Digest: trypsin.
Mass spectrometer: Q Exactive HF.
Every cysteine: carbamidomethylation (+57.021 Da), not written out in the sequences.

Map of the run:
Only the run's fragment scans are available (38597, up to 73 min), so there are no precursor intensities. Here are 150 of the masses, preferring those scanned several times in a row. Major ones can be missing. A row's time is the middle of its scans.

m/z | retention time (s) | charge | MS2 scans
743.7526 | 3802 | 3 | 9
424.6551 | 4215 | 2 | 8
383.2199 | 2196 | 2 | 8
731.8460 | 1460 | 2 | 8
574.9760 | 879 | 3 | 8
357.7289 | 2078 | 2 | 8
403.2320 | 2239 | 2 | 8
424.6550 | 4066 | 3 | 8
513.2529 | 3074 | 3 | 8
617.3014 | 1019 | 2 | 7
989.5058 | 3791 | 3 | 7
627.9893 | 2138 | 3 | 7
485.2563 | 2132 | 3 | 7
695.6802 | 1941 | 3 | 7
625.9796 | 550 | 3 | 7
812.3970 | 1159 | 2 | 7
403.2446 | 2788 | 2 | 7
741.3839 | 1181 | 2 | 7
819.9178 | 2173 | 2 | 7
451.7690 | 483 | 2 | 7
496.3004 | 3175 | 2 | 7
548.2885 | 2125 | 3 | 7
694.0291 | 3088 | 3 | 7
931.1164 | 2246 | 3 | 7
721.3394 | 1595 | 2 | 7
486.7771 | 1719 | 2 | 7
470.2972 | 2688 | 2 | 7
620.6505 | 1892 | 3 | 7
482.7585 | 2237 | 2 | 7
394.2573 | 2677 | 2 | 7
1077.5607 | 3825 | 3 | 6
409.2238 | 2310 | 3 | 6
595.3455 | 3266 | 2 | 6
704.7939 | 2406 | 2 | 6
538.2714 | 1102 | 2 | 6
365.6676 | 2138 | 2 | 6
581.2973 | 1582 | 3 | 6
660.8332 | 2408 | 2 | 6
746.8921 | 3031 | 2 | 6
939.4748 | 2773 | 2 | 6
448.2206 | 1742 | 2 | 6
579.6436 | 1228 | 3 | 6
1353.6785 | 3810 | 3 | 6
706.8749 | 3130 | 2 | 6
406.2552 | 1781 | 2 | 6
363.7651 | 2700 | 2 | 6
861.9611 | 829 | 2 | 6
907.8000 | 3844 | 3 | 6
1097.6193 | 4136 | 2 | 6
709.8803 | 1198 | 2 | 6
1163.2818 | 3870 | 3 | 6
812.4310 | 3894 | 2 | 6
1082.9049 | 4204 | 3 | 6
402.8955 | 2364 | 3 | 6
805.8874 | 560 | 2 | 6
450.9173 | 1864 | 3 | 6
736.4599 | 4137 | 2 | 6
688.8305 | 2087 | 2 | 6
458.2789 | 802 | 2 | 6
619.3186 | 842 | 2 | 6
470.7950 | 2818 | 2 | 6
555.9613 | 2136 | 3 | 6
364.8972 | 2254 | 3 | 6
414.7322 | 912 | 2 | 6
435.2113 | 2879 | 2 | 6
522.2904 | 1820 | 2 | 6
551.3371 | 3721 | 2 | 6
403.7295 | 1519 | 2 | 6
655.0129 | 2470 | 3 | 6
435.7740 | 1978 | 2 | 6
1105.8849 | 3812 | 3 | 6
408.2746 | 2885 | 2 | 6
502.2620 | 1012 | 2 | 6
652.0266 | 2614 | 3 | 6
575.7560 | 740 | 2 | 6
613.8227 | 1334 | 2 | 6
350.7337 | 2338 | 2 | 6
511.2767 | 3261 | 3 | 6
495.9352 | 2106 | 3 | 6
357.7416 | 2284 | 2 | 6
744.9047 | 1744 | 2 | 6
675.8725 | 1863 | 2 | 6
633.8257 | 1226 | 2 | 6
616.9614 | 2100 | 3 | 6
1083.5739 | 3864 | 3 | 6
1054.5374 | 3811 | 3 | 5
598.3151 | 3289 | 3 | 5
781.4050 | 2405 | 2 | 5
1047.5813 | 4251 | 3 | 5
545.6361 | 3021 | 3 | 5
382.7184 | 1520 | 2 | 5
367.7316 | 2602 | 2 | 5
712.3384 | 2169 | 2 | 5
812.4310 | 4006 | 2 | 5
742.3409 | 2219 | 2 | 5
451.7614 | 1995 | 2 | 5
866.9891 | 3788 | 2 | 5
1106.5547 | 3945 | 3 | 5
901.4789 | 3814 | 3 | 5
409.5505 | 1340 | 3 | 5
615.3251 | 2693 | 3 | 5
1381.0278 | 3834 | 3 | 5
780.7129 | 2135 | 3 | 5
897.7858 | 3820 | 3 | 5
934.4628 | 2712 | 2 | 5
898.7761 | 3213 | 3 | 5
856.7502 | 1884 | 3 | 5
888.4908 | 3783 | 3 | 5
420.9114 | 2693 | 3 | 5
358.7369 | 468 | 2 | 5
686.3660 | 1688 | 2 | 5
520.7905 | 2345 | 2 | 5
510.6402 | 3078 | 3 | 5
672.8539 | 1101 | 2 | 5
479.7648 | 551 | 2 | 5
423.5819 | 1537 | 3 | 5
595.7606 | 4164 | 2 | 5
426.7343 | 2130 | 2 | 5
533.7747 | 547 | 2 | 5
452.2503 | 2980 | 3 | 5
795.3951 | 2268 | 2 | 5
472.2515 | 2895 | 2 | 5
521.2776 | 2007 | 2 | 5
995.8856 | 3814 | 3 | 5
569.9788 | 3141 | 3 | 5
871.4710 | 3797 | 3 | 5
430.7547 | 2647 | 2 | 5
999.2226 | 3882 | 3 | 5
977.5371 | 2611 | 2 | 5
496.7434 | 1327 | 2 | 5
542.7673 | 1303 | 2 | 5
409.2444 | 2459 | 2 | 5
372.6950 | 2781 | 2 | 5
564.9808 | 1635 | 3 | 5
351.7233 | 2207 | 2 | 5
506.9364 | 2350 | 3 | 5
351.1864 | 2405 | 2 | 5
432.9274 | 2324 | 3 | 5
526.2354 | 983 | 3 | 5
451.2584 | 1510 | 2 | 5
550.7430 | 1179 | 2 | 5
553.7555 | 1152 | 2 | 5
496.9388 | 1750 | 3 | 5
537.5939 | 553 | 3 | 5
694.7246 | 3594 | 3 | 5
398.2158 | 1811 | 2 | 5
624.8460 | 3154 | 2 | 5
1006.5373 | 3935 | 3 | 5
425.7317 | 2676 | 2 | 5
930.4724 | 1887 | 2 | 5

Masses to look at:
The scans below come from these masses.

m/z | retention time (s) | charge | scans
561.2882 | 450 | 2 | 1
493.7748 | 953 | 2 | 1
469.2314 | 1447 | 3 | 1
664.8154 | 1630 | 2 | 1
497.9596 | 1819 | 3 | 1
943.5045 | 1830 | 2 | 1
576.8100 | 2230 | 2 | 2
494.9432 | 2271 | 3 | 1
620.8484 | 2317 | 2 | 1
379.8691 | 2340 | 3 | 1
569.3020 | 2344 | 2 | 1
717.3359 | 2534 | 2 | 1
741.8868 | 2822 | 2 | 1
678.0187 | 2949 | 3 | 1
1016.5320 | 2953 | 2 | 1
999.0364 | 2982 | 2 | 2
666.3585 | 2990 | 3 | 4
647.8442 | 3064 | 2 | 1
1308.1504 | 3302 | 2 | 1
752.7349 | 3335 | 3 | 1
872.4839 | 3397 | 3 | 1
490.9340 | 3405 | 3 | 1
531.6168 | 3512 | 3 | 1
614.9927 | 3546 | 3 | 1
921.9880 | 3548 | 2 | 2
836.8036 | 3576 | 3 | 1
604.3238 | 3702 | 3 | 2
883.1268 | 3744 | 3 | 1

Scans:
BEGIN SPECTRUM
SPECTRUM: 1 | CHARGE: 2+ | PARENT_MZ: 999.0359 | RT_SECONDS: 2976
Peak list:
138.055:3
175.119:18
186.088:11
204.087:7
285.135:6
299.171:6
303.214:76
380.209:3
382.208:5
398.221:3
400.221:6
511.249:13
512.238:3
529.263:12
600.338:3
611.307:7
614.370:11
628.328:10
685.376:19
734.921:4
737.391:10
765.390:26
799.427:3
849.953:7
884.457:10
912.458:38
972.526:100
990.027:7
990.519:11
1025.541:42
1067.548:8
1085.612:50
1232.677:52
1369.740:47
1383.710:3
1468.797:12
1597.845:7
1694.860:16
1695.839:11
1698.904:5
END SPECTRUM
Top candidate: ANITEVHFLPFNPVDKR
Probability: 0.99
Not ruled out: -
Ion assignments: y(1) = 175.119, b(2) = 186.088, int HF = 285.135, b(3) = 299.171, y(2) = 303.214, b(4)-H2O = 382.208, int HFL = 398.221, b(4) = 400.221, b(5)-H2O = 511.249, b(5)-NH3 = 512.238, b(5) = 529.263, a(6) = 600.338, b(6)-NH3 = 611.307, y(5) = 614.370, b(6) = 628.328, y(11)^2 = 685.376, a(7) = 737.391, b(7) = 765.390, y(13)^2 = 799.427, y(14)^2 = 849.953, b(8) = 912.458, y(8) = 972.526, parent-H2O^2 = 990.027, parent-NH3^2 = 990.519, b(9) = 1025.541, y(9) = 1085.612, y(10) = 1232.677, y(11) = 1369.740, b(12) = 1383.710, y(12) = 1468.797, y(13) = 1597.845, b(15) = 1694.860, y(14) = 1698.904

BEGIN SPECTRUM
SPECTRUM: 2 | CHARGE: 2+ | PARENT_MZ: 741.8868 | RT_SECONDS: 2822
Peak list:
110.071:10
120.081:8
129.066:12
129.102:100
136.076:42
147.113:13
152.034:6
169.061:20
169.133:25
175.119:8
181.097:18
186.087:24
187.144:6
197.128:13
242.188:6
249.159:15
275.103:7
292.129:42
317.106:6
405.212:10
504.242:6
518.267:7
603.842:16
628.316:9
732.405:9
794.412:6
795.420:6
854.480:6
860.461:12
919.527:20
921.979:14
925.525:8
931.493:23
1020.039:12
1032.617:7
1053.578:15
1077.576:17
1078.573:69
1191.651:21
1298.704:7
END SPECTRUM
Top candidate: YQLFAQTLQQSR
Probability: 0.99
Not ruled out: -
Ion assignments: imm F = 120.081, imm Y = 136.076, y(1) = 175.119, b(2)-NH3 = 275.103, b(2) = 292.129, b(3) = 405.212, y(4) = 518.267, y(6) = 732.405, y(7) = 860.461, y(8) = 931.493, y(9) = 1078.573, y(10) = 1191.651

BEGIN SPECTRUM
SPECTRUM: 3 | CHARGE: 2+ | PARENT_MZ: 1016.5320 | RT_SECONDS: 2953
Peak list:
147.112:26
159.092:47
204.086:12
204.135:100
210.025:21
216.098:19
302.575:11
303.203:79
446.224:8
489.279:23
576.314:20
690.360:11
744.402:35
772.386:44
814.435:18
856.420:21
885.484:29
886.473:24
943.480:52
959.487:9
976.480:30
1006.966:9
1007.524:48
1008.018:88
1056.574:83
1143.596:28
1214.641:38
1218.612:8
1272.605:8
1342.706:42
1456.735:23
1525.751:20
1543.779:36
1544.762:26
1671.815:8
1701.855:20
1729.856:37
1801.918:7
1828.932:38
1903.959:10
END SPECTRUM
Top candidate: NSLTERIEISAQNSWVGK
Probability: 0.90
Not ruled out: -
Ion assignments: y(1) = 147.112, imm W = 159.092, y(2) = 204.135, y(3) = 303.203, y(4) = 489.279, y(5) = 576.314, y(6) = 690.360, y(13)^2 = 744.402, b(14)^2 = 772.386, b(7) = 814.435, b(15)-H2O^2 = 856.420, b(8) = 943.480, y(17)^2 = 959.487, y(9) = 976.480, parent-H2O^2 = 1007.524, parent-NH3^2 = 1008.018, b(9) = 1056.574, b(10) = 1143.596, b(11) = 1214.641, y(11) = 1218.612, b(12) = 1342.706, b(13) = 1456.735, b(14)-H2O = 1525.751, b(14) = 1543.779, a(15) = 1701.855, b(15) = 1729.856, b(16) = 1828.932

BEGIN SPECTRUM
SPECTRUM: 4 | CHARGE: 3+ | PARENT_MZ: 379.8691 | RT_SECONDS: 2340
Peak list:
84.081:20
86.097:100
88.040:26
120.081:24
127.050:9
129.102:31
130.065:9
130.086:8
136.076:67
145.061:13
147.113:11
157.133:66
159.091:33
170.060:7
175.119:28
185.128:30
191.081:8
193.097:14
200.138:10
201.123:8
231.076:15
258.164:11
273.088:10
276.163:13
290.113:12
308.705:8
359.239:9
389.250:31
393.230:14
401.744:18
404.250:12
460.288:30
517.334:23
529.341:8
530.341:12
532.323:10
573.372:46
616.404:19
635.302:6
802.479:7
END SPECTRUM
Top candidate: DGYWVLKEK
Probability: 0.99
Not ruled out: -
Ion assignments: imm K-NH3 = 84.081, imm L/I = 86.097, a(1) = 88.040, y(1)-H2O = 129.102, y(1)-NH3 = 130.086, imm Y = 136.076, a(2) = 145.061, y(1) = 147.113, imm W = 159.091, y(5)^2 = 308.705, y(6)-NH3^2 = 393.230, y(6)^2 = 401.744, y(3) = 404.250, y(4) = 517.334, y(5) = 616.404, y(6) = 802.479

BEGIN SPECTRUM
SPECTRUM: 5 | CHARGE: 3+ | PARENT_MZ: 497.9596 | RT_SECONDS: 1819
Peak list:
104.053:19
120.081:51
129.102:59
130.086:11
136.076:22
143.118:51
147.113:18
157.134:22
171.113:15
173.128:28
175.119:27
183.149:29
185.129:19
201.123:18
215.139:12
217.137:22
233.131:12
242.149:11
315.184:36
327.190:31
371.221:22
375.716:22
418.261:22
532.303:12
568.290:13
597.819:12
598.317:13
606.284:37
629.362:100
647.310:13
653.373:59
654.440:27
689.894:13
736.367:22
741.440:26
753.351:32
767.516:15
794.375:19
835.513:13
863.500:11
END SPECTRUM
Top candidate: ITRQPGPIPGLNTK
Probability: 0.99
Not ruled out: -
Ion assignments: y(1)-H2O = 129.102, y(1)-NH3 = 130.086, y(1) = 147.113, b(2) = 215.139, y(6)^2 = 315.184, b(6)^2 = 327.190, b(7)^2 = 375.716, y(5) = 532.303, y(6) = 629.362, b(6) = 653.373, y(13)^2 = 689.894

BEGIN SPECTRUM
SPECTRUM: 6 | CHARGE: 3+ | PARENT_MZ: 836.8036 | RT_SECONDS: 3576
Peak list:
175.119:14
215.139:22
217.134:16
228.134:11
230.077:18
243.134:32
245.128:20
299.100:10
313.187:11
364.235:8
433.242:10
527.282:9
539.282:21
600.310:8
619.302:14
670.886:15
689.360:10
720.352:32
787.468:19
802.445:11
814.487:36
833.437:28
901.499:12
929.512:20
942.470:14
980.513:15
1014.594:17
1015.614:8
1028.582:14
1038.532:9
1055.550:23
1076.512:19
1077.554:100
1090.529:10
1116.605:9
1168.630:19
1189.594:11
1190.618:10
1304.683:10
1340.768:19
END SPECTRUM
Top candidate: NDSYVLHLILPSKVDPLVNLMK
Probability: 0.90
Not ruled out: -
Ion assignments: b(2) = 230.077, b(3)-H2O = 299.100, int PSK = 313.187, int LHL = 364.235, int PSKVD = 527.282, y(12)^2 = 670.886, y(7) = 814.487, y(8) = 929.512, b(8) = 942.470, y(9) = 1028.582, b(9)-NH3 = 1038.532, b(9) = 1055.550, b(10) = 1168.630, y(12) = 1340.768

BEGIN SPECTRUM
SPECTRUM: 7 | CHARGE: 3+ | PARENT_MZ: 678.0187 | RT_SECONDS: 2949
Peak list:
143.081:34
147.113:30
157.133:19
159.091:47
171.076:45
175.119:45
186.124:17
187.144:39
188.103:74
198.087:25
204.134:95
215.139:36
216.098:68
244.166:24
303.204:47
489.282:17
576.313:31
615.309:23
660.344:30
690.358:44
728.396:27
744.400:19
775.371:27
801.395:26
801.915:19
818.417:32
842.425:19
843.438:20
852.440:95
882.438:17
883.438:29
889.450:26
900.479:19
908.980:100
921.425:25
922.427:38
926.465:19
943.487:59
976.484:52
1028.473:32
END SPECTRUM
The same neutral mass as scan 3, at another charge and at about the same time. Recurring here: scan 3's y(1), y(2), y(3), y(4), y(5), y(6), y(9) and y(13)^2.
Top candidate: NSLTERIEISAQNSWVGK
Probability: 0.99
Not ruled out: -
Ion assignments: y(1) = 147.113, imm W = 159.091, y(2)-H2O = 186.124, y(2) = 204.134, y(3) = 303.204, y(4) = 489.282, y(5) = 576.313, y(6) = 690.358, y(13)^2 = 744.400, y(7)-NH3 = 801.395, y(7) = 818.417, y(8) = 889.450, b(8)-NH3 = 926.465, b(8) = 943.487, y(9) = 976.484

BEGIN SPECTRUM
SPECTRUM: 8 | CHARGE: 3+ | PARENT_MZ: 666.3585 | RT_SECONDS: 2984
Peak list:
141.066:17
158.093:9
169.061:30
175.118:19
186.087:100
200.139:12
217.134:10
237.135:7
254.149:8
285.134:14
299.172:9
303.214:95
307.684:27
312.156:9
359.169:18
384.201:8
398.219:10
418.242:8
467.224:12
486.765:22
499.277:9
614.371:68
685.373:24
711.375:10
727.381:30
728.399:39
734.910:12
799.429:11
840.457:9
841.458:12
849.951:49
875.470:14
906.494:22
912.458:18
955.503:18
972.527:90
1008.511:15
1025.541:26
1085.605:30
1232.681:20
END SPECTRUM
The same neutral mass as scan 1, at another charge and at about the same time. The peaks in common include that scan's y(1), y(2), y(8), y(9), y(10), y(11)^2, y(13)^2 and y(14)^2.
Top candidate: ANITEVHFLPFNPVDKR
Probability: 0.99
Not ruled out: -
Ion assignments: a(2) = 158.093, b(2)-NH3 = 169.061, y(1) = 175.118, b(2) = 186.087, int VH = 237.135, int HF = 285.134, b(3) = 299.172, y(2) = 303.214, y(5)^2 = 307.684, int PVD = 312.156, int PFN = 359.169, int VHF = 384.201, int HFL = 398.219, y(3) = 418.242, int TEVH = 467.224, y(8)^2 = 486.765, y(11)^2 = 685.373, y(6)-NH3 = 711.375, y(6) = 728.399, y(12)^2 = 734.910, y(13)^2 = 799.429, y(14)^2 = 849.951, y(7) = 875.470, y(15)^2 = 906.494, b(8) = 912.458, y(8)-NH3 = 955.503, y(8) = 972.527, b(9)-NH3 = 1008.511, b(9) = 1025.541, y(9) = 1085.605, y(10) = 1232.681

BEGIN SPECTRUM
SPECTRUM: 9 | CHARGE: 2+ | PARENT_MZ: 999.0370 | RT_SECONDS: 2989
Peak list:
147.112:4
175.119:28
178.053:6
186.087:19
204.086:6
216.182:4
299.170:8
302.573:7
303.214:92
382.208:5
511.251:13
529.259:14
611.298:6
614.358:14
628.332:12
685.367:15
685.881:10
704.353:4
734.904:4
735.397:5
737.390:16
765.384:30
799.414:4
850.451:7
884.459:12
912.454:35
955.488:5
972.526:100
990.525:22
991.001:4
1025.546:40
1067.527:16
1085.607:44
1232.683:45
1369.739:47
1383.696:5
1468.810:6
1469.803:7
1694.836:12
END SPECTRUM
The same precursor as scan 1 and at about the same time. The peaks in common include that scan's y(5), y(8), y(9), y(10), y(11), y(11)^2, y(12) and y(13)^2.
Top candidate: ANITEVHFLPFNPVDKR
Probability: 0.99
Not ruled out: -
Ion assignments: y(1) = 175.119, b(2) = 186.087, b(3) = 299.170, y(2) = 303.214, b(4)-H2O = 382.208, b(5)-H2O = 511.251, b(5) = 529.259, b(6)-NH3 = 611.298, y(5) = 614.358, b(6) = 628.332, y(11)^2 = 685.367, y(12)^2 = 734.904, a(7) = 737.390, b(7) = 765.384, y(13)^2 = 799.414, a(8) = 884.459, b(8) = 912.454, y(8)-NH3 = 955.488, y(8) = 972.526, parent-NH3^2 = 990.525, b(9) = 1025.546, y(9) = 1085.607, y(10) = 1232.683, y(11) = 1369.739, b(12) = 1383.696, y(12) = 1468.810, y(12) isotope = 1469.803, b(15) = 1694.836

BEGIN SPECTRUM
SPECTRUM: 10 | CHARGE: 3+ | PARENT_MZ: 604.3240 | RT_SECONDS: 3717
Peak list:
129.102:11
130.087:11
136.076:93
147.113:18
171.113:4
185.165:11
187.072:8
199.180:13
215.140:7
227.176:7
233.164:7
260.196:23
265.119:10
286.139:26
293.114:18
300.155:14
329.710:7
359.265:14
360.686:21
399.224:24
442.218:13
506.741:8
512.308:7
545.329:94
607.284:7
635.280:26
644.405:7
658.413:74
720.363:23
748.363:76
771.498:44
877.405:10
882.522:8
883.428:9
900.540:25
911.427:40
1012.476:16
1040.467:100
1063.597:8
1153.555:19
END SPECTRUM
Top candidate: SDREFLYEILGEVIK
Probability: 0.99
Not ruled out: -
Ion assignments: y(1)-H2O = 129.102, y(1)-NH3 = 130.087, imm Y = 136.076, y(1) = 147.113, int LG = 171.113, int GE = 187.072, int IL-CO = 199.180, int IL = 227.176, y(2) = 260.196, int YE-CO = 265.119, int GEV = 286.139, int YE = 293.114, int LGE = 300.155, y(6)^2 = 329.710, y(3) = 359.265, int LGEV = 399.224, y(5) = 545.329, a(5) = 607.284, b(5) = 635.280, y(6) = 658.413, a(6) = 720.363, b(6) = 748.363, y(7) = 771.498, y(8)-H2O = 882.522, a(7) = 883.428, y(8) = 900.540, b(7) = 911.427, a(8) = 1012.476, b(8) = 1040.467, y(9) = 1063.597, b(9) = 1153.555

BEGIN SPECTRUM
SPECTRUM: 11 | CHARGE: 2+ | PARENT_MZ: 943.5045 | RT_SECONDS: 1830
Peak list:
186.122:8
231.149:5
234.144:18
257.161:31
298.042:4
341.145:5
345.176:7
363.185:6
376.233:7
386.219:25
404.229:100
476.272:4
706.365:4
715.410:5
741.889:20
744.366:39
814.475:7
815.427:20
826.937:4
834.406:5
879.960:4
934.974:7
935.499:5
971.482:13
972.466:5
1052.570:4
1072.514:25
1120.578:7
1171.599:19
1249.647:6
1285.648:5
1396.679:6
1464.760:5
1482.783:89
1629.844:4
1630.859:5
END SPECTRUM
Top candidate: AGKFPTLVTHQETLESK
Probability: 0.99
Not ruled out: -
Ion assignments: int GK = 186.122, y(2) = 234.144, b(3) = 257.161, y(3)-H2O = 345.176, y(3) = 363.185, a(4) = 376.233, b(4)-H2O = 386.219, b(4) = 404.229, y(4) = 476.272, y(6) = 706.365, b(7) = 715.410, y(13)^2 = 741.889, b(8) = 814.475, y(14)^2 = 815.427, b(15)^2 = 826.937, y(7) = 834.406, parent-NH3^2 = 934.974, y(8) = 971.482, b(10) = 1052.570, y(9) = 1072.514, y(10) = 1171.599, y(13)-H2O = 1464.760, y(13) = 1482.783, y(14) = 1629.844, y(14) isotope = 1630.859

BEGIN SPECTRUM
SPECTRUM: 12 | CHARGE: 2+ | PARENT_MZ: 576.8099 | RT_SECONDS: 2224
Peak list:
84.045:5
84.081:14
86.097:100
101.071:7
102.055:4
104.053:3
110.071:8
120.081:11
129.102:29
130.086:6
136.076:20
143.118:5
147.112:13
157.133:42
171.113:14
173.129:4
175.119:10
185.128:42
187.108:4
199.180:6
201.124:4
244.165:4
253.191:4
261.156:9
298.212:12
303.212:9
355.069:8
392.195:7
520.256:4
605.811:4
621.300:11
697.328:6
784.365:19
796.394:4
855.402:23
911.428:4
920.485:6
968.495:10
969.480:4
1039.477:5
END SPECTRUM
Top candidate: ALIAYTQMNK
Probability: 0.99
Not ruled out: -
Ion assignments: imm Q-NH3 = 84.045, imm K-NH3 = 84.081, imm L/I = 86.097, imm Q = 101.071, imm M = 104.053, y(1)-H2O = 129.102, y(1)-NH3 = 130.086, imm Y = 136.076, y(1) = 147.112, a(2) = 157.133, b(2) = 185.128, y(2) = 261.156, b(3) = 298.212, y(3) = 392.195, y(4) = 520.256, y(5) = 621.300, y(6) = 784.365, y(7) = 855.402, y(8) = 968.495

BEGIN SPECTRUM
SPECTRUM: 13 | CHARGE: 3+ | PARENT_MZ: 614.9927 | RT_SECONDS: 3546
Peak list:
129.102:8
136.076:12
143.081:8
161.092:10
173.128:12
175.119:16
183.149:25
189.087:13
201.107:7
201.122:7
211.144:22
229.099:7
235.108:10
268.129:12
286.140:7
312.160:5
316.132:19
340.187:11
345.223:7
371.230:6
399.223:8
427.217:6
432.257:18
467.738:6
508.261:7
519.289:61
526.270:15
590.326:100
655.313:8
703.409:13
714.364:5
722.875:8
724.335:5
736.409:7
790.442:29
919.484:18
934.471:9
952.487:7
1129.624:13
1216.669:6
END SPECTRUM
Top candidate: STPLPMSPLESLASSAVR
Probability: 0.99
Not ruled out: -
Ion assignments: a(2) = 161.092, int SL-CO = 173.128, y(1) = 175.119, int PL-CO = 183.149, b(2) = 189.087, int PM-CO = 201.107, int SL = 201.122, int PL = 211.144, int PM = 229.099, b(3)-H2O = 268.129, b(3) = 286.140, int PMS = 316.132, int PLE = 340.187, y(3) = 345.223, a(4) = 371.230, b(4) = 399.223, int SPLE = 427.217, y(4) = 432.257, y(5) = 519.289, int PLPMS = 526.270, y(6) = 590.326, int PMSPLE = 655.313, y(7) = 703.409, y(14)-NH3^2 = 714.364, y(14)^2 = 722.875, y(8) = 790.442, y(9) = 919.484, y(11) = 1129.624

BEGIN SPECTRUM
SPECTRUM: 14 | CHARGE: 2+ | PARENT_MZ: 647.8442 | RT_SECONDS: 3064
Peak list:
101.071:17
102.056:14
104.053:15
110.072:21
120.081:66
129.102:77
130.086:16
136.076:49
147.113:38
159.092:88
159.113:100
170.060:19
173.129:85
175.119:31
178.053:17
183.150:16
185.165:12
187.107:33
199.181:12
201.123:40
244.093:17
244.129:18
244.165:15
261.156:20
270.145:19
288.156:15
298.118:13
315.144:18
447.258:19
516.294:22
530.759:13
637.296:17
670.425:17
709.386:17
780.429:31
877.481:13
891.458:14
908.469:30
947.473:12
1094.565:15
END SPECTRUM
Top candidate: SLWQAYVSVNK
Probability: 0.99
Not ruled out: -
Ion assignments: imm Q = 101.071, y(1)-H2O = 129.102, y(1)-NH3 = 130.086, imm Y = 136.076, y(1) = 147.113, imm W = 159.092, int VS-CO = 159.113, a(2) = 173.129, int VS = 187.107, b(2) = 201.123, y(2)-NH3 = 244.129, y(2) = 261.156, int WQ = 315.144, y(4) = 447.258, y(6) = 709.386, y(7) = 780.429, y(8)-NH3 = 891.458, y(9) = 1094.565

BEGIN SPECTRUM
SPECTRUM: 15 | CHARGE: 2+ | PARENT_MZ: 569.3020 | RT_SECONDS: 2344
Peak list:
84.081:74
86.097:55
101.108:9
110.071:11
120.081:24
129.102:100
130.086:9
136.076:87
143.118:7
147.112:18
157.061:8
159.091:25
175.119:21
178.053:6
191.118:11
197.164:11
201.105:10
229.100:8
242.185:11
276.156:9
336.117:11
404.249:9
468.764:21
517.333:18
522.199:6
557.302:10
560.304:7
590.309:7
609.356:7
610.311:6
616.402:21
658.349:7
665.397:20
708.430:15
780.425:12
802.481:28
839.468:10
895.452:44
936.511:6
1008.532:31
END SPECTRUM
Same neutral mass as scan 4, at another charge and at about the same time. The peaks in common include that scan's y(1), y(3), y(4), y(5) and y(6).
Top candidate: DGYWVLKEK
Probability: 0.99
Not ruled out: -
Ion assignments: imm K-NH3 = 84.081, imm L/I = 86.097, imm K = 101.108, y(1)-H2O = 129.102, y(1)-NH3 = 130.086, imm Y = 136.076, y(1) = 147.112, imm W = 159.091, y(2) = 276.156, b(3) = 336.117, y(3) = 404.249, y(4) = 517.333, b(4) = 522.199, y(5) = 616.402, y(6) = 802.481

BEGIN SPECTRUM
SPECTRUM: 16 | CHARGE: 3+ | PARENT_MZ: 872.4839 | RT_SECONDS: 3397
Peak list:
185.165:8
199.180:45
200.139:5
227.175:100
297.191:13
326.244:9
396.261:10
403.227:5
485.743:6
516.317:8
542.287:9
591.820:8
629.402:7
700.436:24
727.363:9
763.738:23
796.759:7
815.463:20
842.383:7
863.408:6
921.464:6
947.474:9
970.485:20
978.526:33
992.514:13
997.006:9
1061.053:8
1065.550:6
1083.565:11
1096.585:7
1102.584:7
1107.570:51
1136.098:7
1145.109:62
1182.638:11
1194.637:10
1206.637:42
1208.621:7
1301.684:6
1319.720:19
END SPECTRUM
Top candidate: LLVPAKVSEDDKLVEYDALLLDR isolated at M+1
Probability: 0.99
Not ruled out: -
Ion assignments: a(2) = 199.180, int AK = 200.139, b(2) = 227.175, int PAK = 297.191, b(3) = 326.244, int VPAK = 396.261, y(3) = 403.227, y(4) = 516.317, y(5) = 629.402, y(6) = 700.436, y(20)^3 = 763.738, y(21)^3 = 796.759, y(7) = 815.463, y(16)^2 = 947.474, y(8) = 978.526, y(17)^2 = 997.006, y(18)^2 = 1061.053, y(19)^2 = 1096.585, y(9) = 1107.570, y(20)-H2O^2 = 1136.098, y(20)^2 = 1145.109, y(21)^2 = 1194.637, y(10) = 1206.637, y(11) = 1319.720

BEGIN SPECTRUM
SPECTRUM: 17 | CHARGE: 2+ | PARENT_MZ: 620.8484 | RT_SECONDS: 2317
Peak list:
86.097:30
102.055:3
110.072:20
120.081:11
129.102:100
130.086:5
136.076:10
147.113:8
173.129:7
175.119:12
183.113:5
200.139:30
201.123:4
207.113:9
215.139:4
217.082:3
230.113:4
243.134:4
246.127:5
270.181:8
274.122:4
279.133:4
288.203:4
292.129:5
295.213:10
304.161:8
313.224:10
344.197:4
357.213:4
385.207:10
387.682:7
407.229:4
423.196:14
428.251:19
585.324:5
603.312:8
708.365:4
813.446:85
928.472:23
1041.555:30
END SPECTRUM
Top candidate: AKLDPLGLEER
Probability: 0.99
Not ruled out: -
Ion assignments: imm L/I = 86.097, imm E = 102.055, y(1) = 175.119, b(2)-NH3 = 183.113, b(2) = 200.139, int LE-CO = 215.139, int LE = 243.134, b(3)-H2O = 295.213, y(2) = 304.161, b(3) = 313.224, int KLD = 357.213, y(7)^2 = 407.229, b(4) = 428.251, y(10)^2 = 585.324, y(5) = 603.312, y(7) = 813.446, y(8) = 928.472, y(9) = 1041.555

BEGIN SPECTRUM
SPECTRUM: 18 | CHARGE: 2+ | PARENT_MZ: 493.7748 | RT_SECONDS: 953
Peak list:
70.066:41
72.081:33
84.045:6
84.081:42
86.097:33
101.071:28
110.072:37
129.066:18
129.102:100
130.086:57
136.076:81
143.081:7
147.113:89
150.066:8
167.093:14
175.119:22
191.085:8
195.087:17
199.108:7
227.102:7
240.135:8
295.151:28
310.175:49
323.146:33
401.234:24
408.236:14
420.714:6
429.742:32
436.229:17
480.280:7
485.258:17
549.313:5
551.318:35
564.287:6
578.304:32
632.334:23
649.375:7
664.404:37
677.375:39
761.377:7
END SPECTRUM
Top candidate: QLHGLQYK
Probability: 0.75
Not ruled out: another sequence or form (confidence 0.25)
Ion assignments: imm Q-NH3 = 84.045, imm K-NH3 = 84.081, imm L/I = 86.097, a(1) = 101.071, imm H = 110.072, y(1)-H2O = 129.102, y(1)-NH3 = 130.086, imm Y = 136.076, y(1) = 147.113, int HG-CO = 167.093, int HG = 195.087, y(2) = 310.175, a(4) = 408.236, y(7)^2 = 429.742, b(4) = 436.229, parent-NH3^2 = 485.258, b(5) = 549.313, y(4) = 551.318, a(6) = 649.375, b(6) = 677.375

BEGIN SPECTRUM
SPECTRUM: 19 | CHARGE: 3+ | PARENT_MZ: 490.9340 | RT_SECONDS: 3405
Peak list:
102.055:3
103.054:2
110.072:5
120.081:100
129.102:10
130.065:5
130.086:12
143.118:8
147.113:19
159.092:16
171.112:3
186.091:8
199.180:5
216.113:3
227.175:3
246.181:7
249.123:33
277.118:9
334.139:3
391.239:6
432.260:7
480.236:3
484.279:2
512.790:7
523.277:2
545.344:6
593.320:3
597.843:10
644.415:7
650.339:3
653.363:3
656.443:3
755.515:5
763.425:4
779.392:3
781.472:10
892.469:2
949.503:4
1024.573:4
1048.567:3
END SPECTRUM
Top candidate: FEGLGWHVIWVK
Probability: 0.99
Not ruled out: -
Ion assignments: imm E = 102.055, imm H = 110.072, imm F = 120.081, y(1)-H2O = 129.102, y(1)-NH3 = 130.086, int GL-CO = 143.118, y(1) = 147.113, imm W = 159.092, int GL = 171.112, y(2) = 246.181, a(2) = 249.123, b(2) = 277.118, b(3) = 334.139, y(6)^2 = 391.239, y(3) = 432.260, int GWHV = 480.236, y(7)^2 = 484.279, y(8)^2 = 512.790, y(4) = 545.344, y(10)^2 = 597.843, y(5) = 644.415, y(11)-H2O^2 = 653.363, y(6) = 781.472, y(8) = 1024.573

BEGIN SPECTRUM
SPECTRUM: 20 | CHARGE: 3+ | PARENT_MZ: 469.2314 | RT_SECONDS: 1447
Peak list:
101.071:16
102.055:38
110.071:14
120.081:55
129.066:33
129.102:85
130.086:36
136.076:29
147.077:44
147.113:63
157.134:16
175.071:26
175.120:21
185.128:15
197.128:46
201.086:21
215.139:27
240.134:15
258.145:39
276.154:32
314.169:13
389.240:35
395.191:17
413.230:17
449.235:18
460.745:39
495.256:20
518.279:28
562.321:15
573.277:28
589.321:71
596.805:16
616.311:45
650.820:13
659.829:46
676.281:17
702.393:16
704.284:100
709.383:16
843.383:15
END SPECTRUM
Top candidate: SSDREEIAEIEK
Probability: 0.99
Not ruled out: -
Ion assignments: imm E = 102.055, y(1)-H2O = 129.102, y(1)-NH3 = 130.086, a(2) = 147.077, y(1) = 147.113, int IA-CO = 157.134, b(2) = 175.071, int IA = 185.128, int AE = 201.086, y(2)-H2O = 258.145, y(2) = 276.154, int EIA = 314.169, y(3) = 389.240, y(4) = 518.279, y(5) = 589.321, y(10)^2 = 616.311, y(11)-H2O^2 = 650.820, y(11)^2 = 659.829, y(6) = 702.393, b(6) = 704.284

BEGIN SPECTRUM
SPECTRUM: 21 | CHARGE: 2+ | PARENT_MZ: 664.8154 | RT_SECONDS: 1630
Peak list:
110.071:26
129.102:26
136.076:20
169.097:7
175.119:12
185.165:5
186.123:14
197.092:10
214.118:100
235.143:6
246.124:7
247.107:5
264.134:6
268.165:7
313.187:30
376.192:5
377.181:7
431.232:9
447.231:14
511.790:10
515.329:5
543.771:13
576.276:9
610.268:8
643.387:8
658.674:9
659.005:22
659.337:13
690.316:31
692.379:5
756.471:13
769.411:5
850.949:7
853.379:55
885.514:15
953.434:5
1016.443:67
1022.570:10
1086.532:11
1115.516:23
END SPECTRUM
Top candidate: VNVYYNEASGGR
Probability: 0.99
Not ruled out: -
Ion assignments: imm Y = 136.076, y(1) = 175.119, a(2) = 186.123, b(2)-NH3 = 197.092, b(2) = 214.118, b(3) = 313.187, y(4) = 376.192, int NVY = 377.181, y(5) = 447.231, y(6) = 576.276, y(7) = 690.316, y(8) = 853.379, b(8) = 953.434, y(9) = 1016.443, y(10) = 1115.516

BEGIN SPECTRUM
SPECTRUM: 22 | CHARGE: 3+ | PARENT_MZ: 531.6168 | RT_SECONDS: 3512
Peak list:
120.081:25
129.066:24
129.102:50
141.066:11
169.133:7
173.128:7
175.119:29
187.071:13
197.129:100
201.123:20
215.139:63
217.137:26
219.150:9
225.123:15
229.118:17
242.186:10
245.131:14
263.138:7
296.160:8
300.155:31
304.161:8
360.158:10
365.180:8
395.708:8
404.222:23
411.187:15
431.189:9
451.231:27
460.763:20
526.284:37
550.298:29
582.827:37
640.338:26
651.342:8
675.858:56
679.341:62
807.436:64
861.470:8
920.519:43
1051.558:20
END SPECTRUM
Top candidate: EIADIMLKEVFER
Probability: 0.99
Not ruled out: -
Ion assignments: imm F = 120.081, y(1) = 175.119, int AD = 187.071, int DI-CO = 201.123, a(2) = 215.139, int IM-CO = 217.137, b(2)-H2O = 225.123, int DI = 229.118, int LK = 242.186, int IM = 245.131, b(3)-H2O = 296.160, int IAD = 300.155, y(2) = 304.161, int DIM = 360.158, y(6)-NH3^2 = 395.708, y(6)^2 = 404.222, b(4)-H2O = 411.187, y(3) = 451.231, y(7)^2 = 460.763, y(8)^2 = 526.284, y(4) = 550.298, y(9)^2 = 582.827, y(10)^2 = 640.338, y(11)^2 = 675.858, y(5) = 679.341, y(6) = 807.436, y(7) = 920.519, y(8) = 1051.558

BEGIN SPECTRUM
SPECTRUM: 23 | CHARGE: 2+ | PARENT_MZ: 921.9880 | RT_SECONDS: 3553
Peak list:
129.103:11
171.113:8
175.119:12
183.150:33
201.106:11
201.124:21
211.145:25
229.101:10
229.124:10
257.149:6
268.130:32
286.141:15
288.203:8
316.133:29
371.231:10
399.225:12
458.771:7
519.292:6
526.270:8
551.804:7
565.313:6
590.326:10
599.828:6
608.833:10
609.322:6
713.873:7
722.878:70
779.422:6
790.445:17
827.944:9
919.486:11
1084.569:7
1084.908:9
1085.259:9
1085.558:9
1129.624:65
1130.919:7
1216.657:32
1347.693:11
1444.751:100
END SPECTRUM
Same neutral mass as scan 13, at another charge and at about the same time. The peaks in common include scan 13's b(4), y(1), y(5), y(6), y(8), y(9), y(11) and y(14)^2.
Top candidate: STPLPMSPLESLASSAVR
Probability: 0.99
Not ruled out: -
Ion assignments: int AV = 171.113, y(1) = 175.119, int PL-CO = 183.150, int PM-CO = 201.106, int SL = 201.124, int PL = 211.145, int PM = 229.101, b(3)-H2O = 268.130, b(3) = 286.141, int PMS = 316.133, a(4) = 371.231, b(4) = 399.225, y(5) = 519.292, int PLPMS = 526.270, y(11)^2 = 565.313, y(6) = 590.326, y(12)-H2O^2 = 599.828, y(12)^2 = 608.833, y(14)-H2O^2 = 713.873, y(14)^2 = 722.878, y(15)^2 = 779.422, y(8) = 790.445, y(16)^2 = 827.944, y(9) = 919.486, y(11) = 1129.624, y(12) = 1216.657, y(13) = 1347.693, y(14) = 1444.751

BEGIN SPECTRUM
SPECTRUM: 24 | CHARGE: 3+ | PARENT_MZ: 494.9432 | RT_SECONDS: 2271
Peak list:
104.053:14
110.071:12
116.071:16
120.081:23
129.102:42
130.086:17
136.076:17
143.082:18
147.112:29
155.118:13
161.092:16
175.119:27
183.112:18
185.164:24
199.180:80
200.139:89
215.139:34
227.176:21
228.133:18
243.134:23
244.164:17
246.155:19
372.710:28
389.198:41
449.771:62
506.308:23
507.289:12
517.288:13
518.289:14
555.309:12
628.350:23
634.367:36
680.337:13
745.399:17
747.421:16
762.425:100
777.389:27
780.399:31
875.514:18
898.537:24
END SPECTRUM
Top candidate: NILEDPELKNAVK
Probability: 0.90
Not ruled out: -
Ion assignments: y(1)-H2O = 129.102, y(1)-NH3 = 130.086, y(1) = 147.112, a(2) = 200.139, b(2) = 228.133, y(8)^2 = 449.771, y(9)^2 = 507.289, y(11)^2 = 628.350, y(8) = 898.537

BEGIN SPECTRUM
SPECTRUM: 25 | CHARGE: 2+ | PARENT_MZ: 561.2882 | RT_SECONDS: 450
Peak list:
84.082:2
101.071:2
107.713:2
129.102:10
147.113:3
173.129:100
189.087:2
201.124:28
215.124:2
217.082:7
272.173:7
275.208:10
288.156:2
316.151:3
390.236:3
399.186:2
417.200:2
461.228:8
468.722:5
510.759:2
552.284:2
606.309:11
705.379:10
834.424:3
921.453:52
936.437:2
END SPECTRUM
Top candidate: TVSEVTDDKK
Probability: 0.99
Not ruled out: -
Ion assignments: imm K-NH3 = 84.082, y(1)-H2O = 129.102, y(1) = 147.113, a(2) = 173.129, int SE-CO = 189.087, b(2) = 201.124, int SE = 217.082, y(2) = 275.208, b(3) = 288.156, int VSE = 316.151, y(3) = 390.236, b(4)-H2O = 399.186, b(4) = 417.200, y(8)^2 = 461.228, parent-H2O^2 = 552.284, y(5) = 606.309, y(6) = 705.379, y(7) = 834.424, y(8) = 921.453

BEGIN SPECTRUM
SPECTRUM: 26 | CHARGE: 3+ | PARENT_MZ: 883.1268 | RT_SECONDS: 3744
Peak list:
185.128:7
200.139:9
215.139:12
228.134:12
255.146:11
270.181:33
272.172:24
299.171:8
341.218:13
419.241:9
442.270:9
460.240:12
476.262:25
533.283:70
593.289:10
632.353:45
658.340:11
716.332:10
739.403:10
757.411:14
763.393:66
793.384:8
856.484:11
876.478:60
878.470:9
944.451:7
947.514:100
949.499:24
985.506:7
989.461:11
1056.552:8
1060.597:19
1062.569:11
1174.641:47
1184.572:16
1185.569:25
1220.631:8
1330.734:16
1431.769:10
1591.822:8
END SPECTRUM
Top candidate: no confident match

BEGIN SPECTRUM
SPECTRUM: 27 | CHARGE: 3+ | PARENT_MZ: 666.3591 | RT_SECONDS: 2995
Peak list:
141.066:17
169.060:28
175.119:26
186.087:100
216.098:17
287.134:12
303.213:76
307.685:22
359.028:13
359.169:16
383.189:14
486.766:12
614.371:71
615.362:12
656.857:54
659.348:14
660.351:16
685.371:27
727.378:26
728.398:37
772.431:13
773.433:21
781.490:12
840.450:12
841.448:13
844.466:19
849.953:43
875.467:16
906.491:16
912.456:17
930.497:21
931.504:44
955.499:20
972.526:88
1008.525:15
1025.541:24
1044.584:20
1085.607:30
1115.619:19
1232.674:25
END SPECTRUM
The same neutral mass as scan 1, in a different charge state and at about the same time. Recurring here: scan 1's b(9), y(1), y(2), y(8), y(9), y(10), y(11)^2 and y(14)^2.
Top candidate: ANITEVHFLPFNPVDKR
Probability: 0.99
Not ruled out: -
Ion assignments: b(2)-NH3 = 169.060, y(1) = 175.119, b(2) = 186.087, y(2) = 303.213, y(5)^2 = 307.685, int PFN = 359.169, b(4)-NH3 = 383.189, y(8)^2 = 486.766, parent-H2O^3 = 660.351, y(11)^2 = 685.371, y(6) = 728.398, y(14)^2 = 849.953, y(7) = 875.467, y(15)^2 = 906.491, b(8) = 912.456, y(8)-NH3 = 955.499, y(8) = 972.526, b(9) = 1025.541, y(9) = 1085.607, y(10) = 1232.674

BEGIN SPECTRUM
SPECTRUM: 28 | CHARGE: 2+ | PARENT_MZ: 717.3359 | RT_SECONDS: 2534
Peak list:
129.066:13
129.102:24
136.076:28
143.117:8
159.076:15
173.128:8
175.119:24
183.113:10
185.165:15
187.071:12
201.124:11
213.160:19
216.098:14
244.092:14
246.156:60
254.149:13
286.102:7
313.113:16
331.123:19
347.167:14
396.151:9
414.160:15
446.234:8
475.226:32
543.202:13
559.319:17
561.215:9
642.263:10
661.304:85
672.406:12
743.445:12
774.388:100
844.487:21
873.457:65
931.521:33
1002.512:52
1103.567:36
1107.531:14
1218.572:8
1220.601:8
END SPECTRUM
Top candidate: AGSDTEVLWNDAR
Probability: 0.99
Not ruled out: -
Ion assignments: b(2) = 129.066, int DA-CO = 159.076, y(1) = 175.119, int VL-CO = 185.165, int DA = 187.071, int VL = 213.160, b(3) = 216.098, y(2) = 246.156, b(4)-H2O = 313.113, b(4) = 331.123, b(5)-H2O = 414.160, y(4) = 475.226, b(6)-H2O = 543.202, b(6) = 561.215, y(5) = 661.304, y(6) = 774.388, y(7) = 873.457, y(10) = 1218.572

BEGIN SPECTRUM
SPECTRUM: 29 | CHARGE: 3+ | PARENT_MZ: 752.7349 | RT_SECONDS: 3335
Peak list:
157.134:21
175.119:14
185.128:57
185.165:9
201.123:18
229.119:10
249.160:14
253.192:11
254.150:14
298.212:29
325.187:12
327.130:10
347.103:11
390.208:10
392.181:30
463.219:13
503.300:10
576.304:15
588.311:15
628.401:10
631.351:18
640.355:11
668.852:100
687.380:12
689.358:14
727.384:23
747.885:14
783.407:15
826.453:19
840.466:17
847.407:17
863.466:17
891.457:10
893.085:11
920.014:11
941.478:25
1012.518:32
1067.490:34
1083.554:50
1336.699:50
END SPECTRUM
Top candidate: LKHENLVD[+14.0157]LLGYCVEGNLR
Probability: 0.25
Not ruled out: LKHE[+14.0157]NLVDLLGYCVEGNLR (confidence 0.10); another sequence or form (confidence 0.65)
Ion assignments, taking the likeliest candidate: y(1) = 175.119, y(5) = 588.311, y(6) = 687.380, y(7) = 847.407, y(9) = 1067.490

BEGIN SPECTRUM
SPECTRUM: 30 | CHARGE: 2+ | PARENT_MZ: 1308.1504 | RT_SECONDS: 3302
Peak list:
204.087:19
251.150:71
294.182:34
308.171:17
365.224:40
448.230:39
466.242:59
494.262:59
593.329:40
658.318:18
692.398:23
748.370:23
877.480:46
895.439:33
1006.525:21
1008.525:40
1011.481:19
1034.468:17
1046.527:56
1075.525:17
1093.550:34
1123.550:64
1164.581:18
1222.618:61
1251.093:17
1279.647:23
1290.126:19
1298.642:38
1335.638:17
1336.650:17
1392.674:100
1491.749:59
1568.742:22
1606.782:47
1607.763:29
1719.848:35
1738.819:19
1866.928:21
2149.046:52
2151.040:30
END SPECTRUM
Top candidate: LHGGTPANFLDVGGNASEGQVVEAFK isolated at M+1
Probability: 0.99
Not ruled out: -
Ion assignments: b(2) = 251.150, y(2) = 294.182, b(3) = 308.171, y(3) = 365.224, b(5)-H2O = 448.230, b(5) = 466.242, y(4) = 494.262, y(5) = 593.329, int PANFLD = 658.318, y(6) = 692.398, b(8) = 748.370, y(8) = 877.480, b(9) = 895.439, y(9) = 1006.525, b(10) = 1008.525, b(21)^2 = 1011.481, y(10)-H2O = 1075.525, y(10) = 1093.550, b(11) = 1123.550, y(11) = 1164.581, b(12) = 1222.618, y(25)^2 = 1251.093, b(13) = 1279.647, parent-H2O^2 = 1298.642, y(13) = 1335.638, b(14) = 1336.650, y(14) = 1392.674, y(15) = 1491.749, y(16) = 1606.782, y(17) = 1719.848, y(18) = 1866.928, y(21) = 2149.046

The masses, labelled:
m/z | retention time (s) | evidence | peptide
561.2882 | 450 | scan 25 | TVSEVTDDKK
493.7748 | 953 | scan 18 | QLHGLQYK (uncertain)
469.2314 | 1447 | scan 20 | SSDREEIAEIEK
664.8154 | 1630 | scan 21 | VNVYYNEASGGR
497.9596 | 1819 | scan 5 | ITRQPGPIPGLNTK
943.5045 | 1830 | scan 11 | AGKFPTLVTHQETLESK
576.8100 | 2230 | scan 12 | ALIAYTQMNK
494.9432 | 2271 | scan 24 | NILEDPELKNAVK
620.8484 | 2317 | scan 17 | AKLDPLGLEER
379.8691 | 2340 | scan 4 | DGYWVLKEK
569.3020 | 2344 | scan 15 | DGYWVLKEK
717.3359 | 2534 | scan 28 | AGSDTEVLWNDAR
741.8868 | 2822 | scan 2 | YQLFAQTLQQSR
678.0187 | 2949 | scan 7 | NSLTERIEISAQNSWVGK
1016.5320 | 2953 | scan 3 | NSLTERIEISAQNSWVGK
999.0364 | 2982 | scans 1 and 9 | ANITEVHFLPFNPVDKR
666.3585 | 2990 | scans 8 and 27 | ANITEVHFLPFNPVDKR
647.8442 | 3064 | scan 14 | SLWQAYVSVNK
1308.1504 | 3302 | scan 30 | LHGGTPANFLDVGGNASEGQVVEAFK isolated at M+1
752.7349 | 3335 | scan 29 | LKHENLVD[+14.0157]LLGYCVEGNLR (only a guess)
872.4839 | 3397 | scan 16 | LLVPAKVSEDDKLVEYDALLLDR isolated at M+1
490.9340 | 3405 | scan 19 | FEGLGWHVIWVK
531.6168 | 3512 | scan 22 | EIADIMLKEVFER
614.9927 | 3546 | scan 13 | STPLPMSPLESLASSAVR
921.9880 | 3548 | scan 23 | STPLPMSPLESLASSAVR
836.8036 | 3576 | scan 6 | NDSYVLHLILPSKVDPLVNLMK
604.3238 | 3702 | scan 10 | SDREFLYEILGEVIK
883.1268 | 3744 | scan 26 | unknown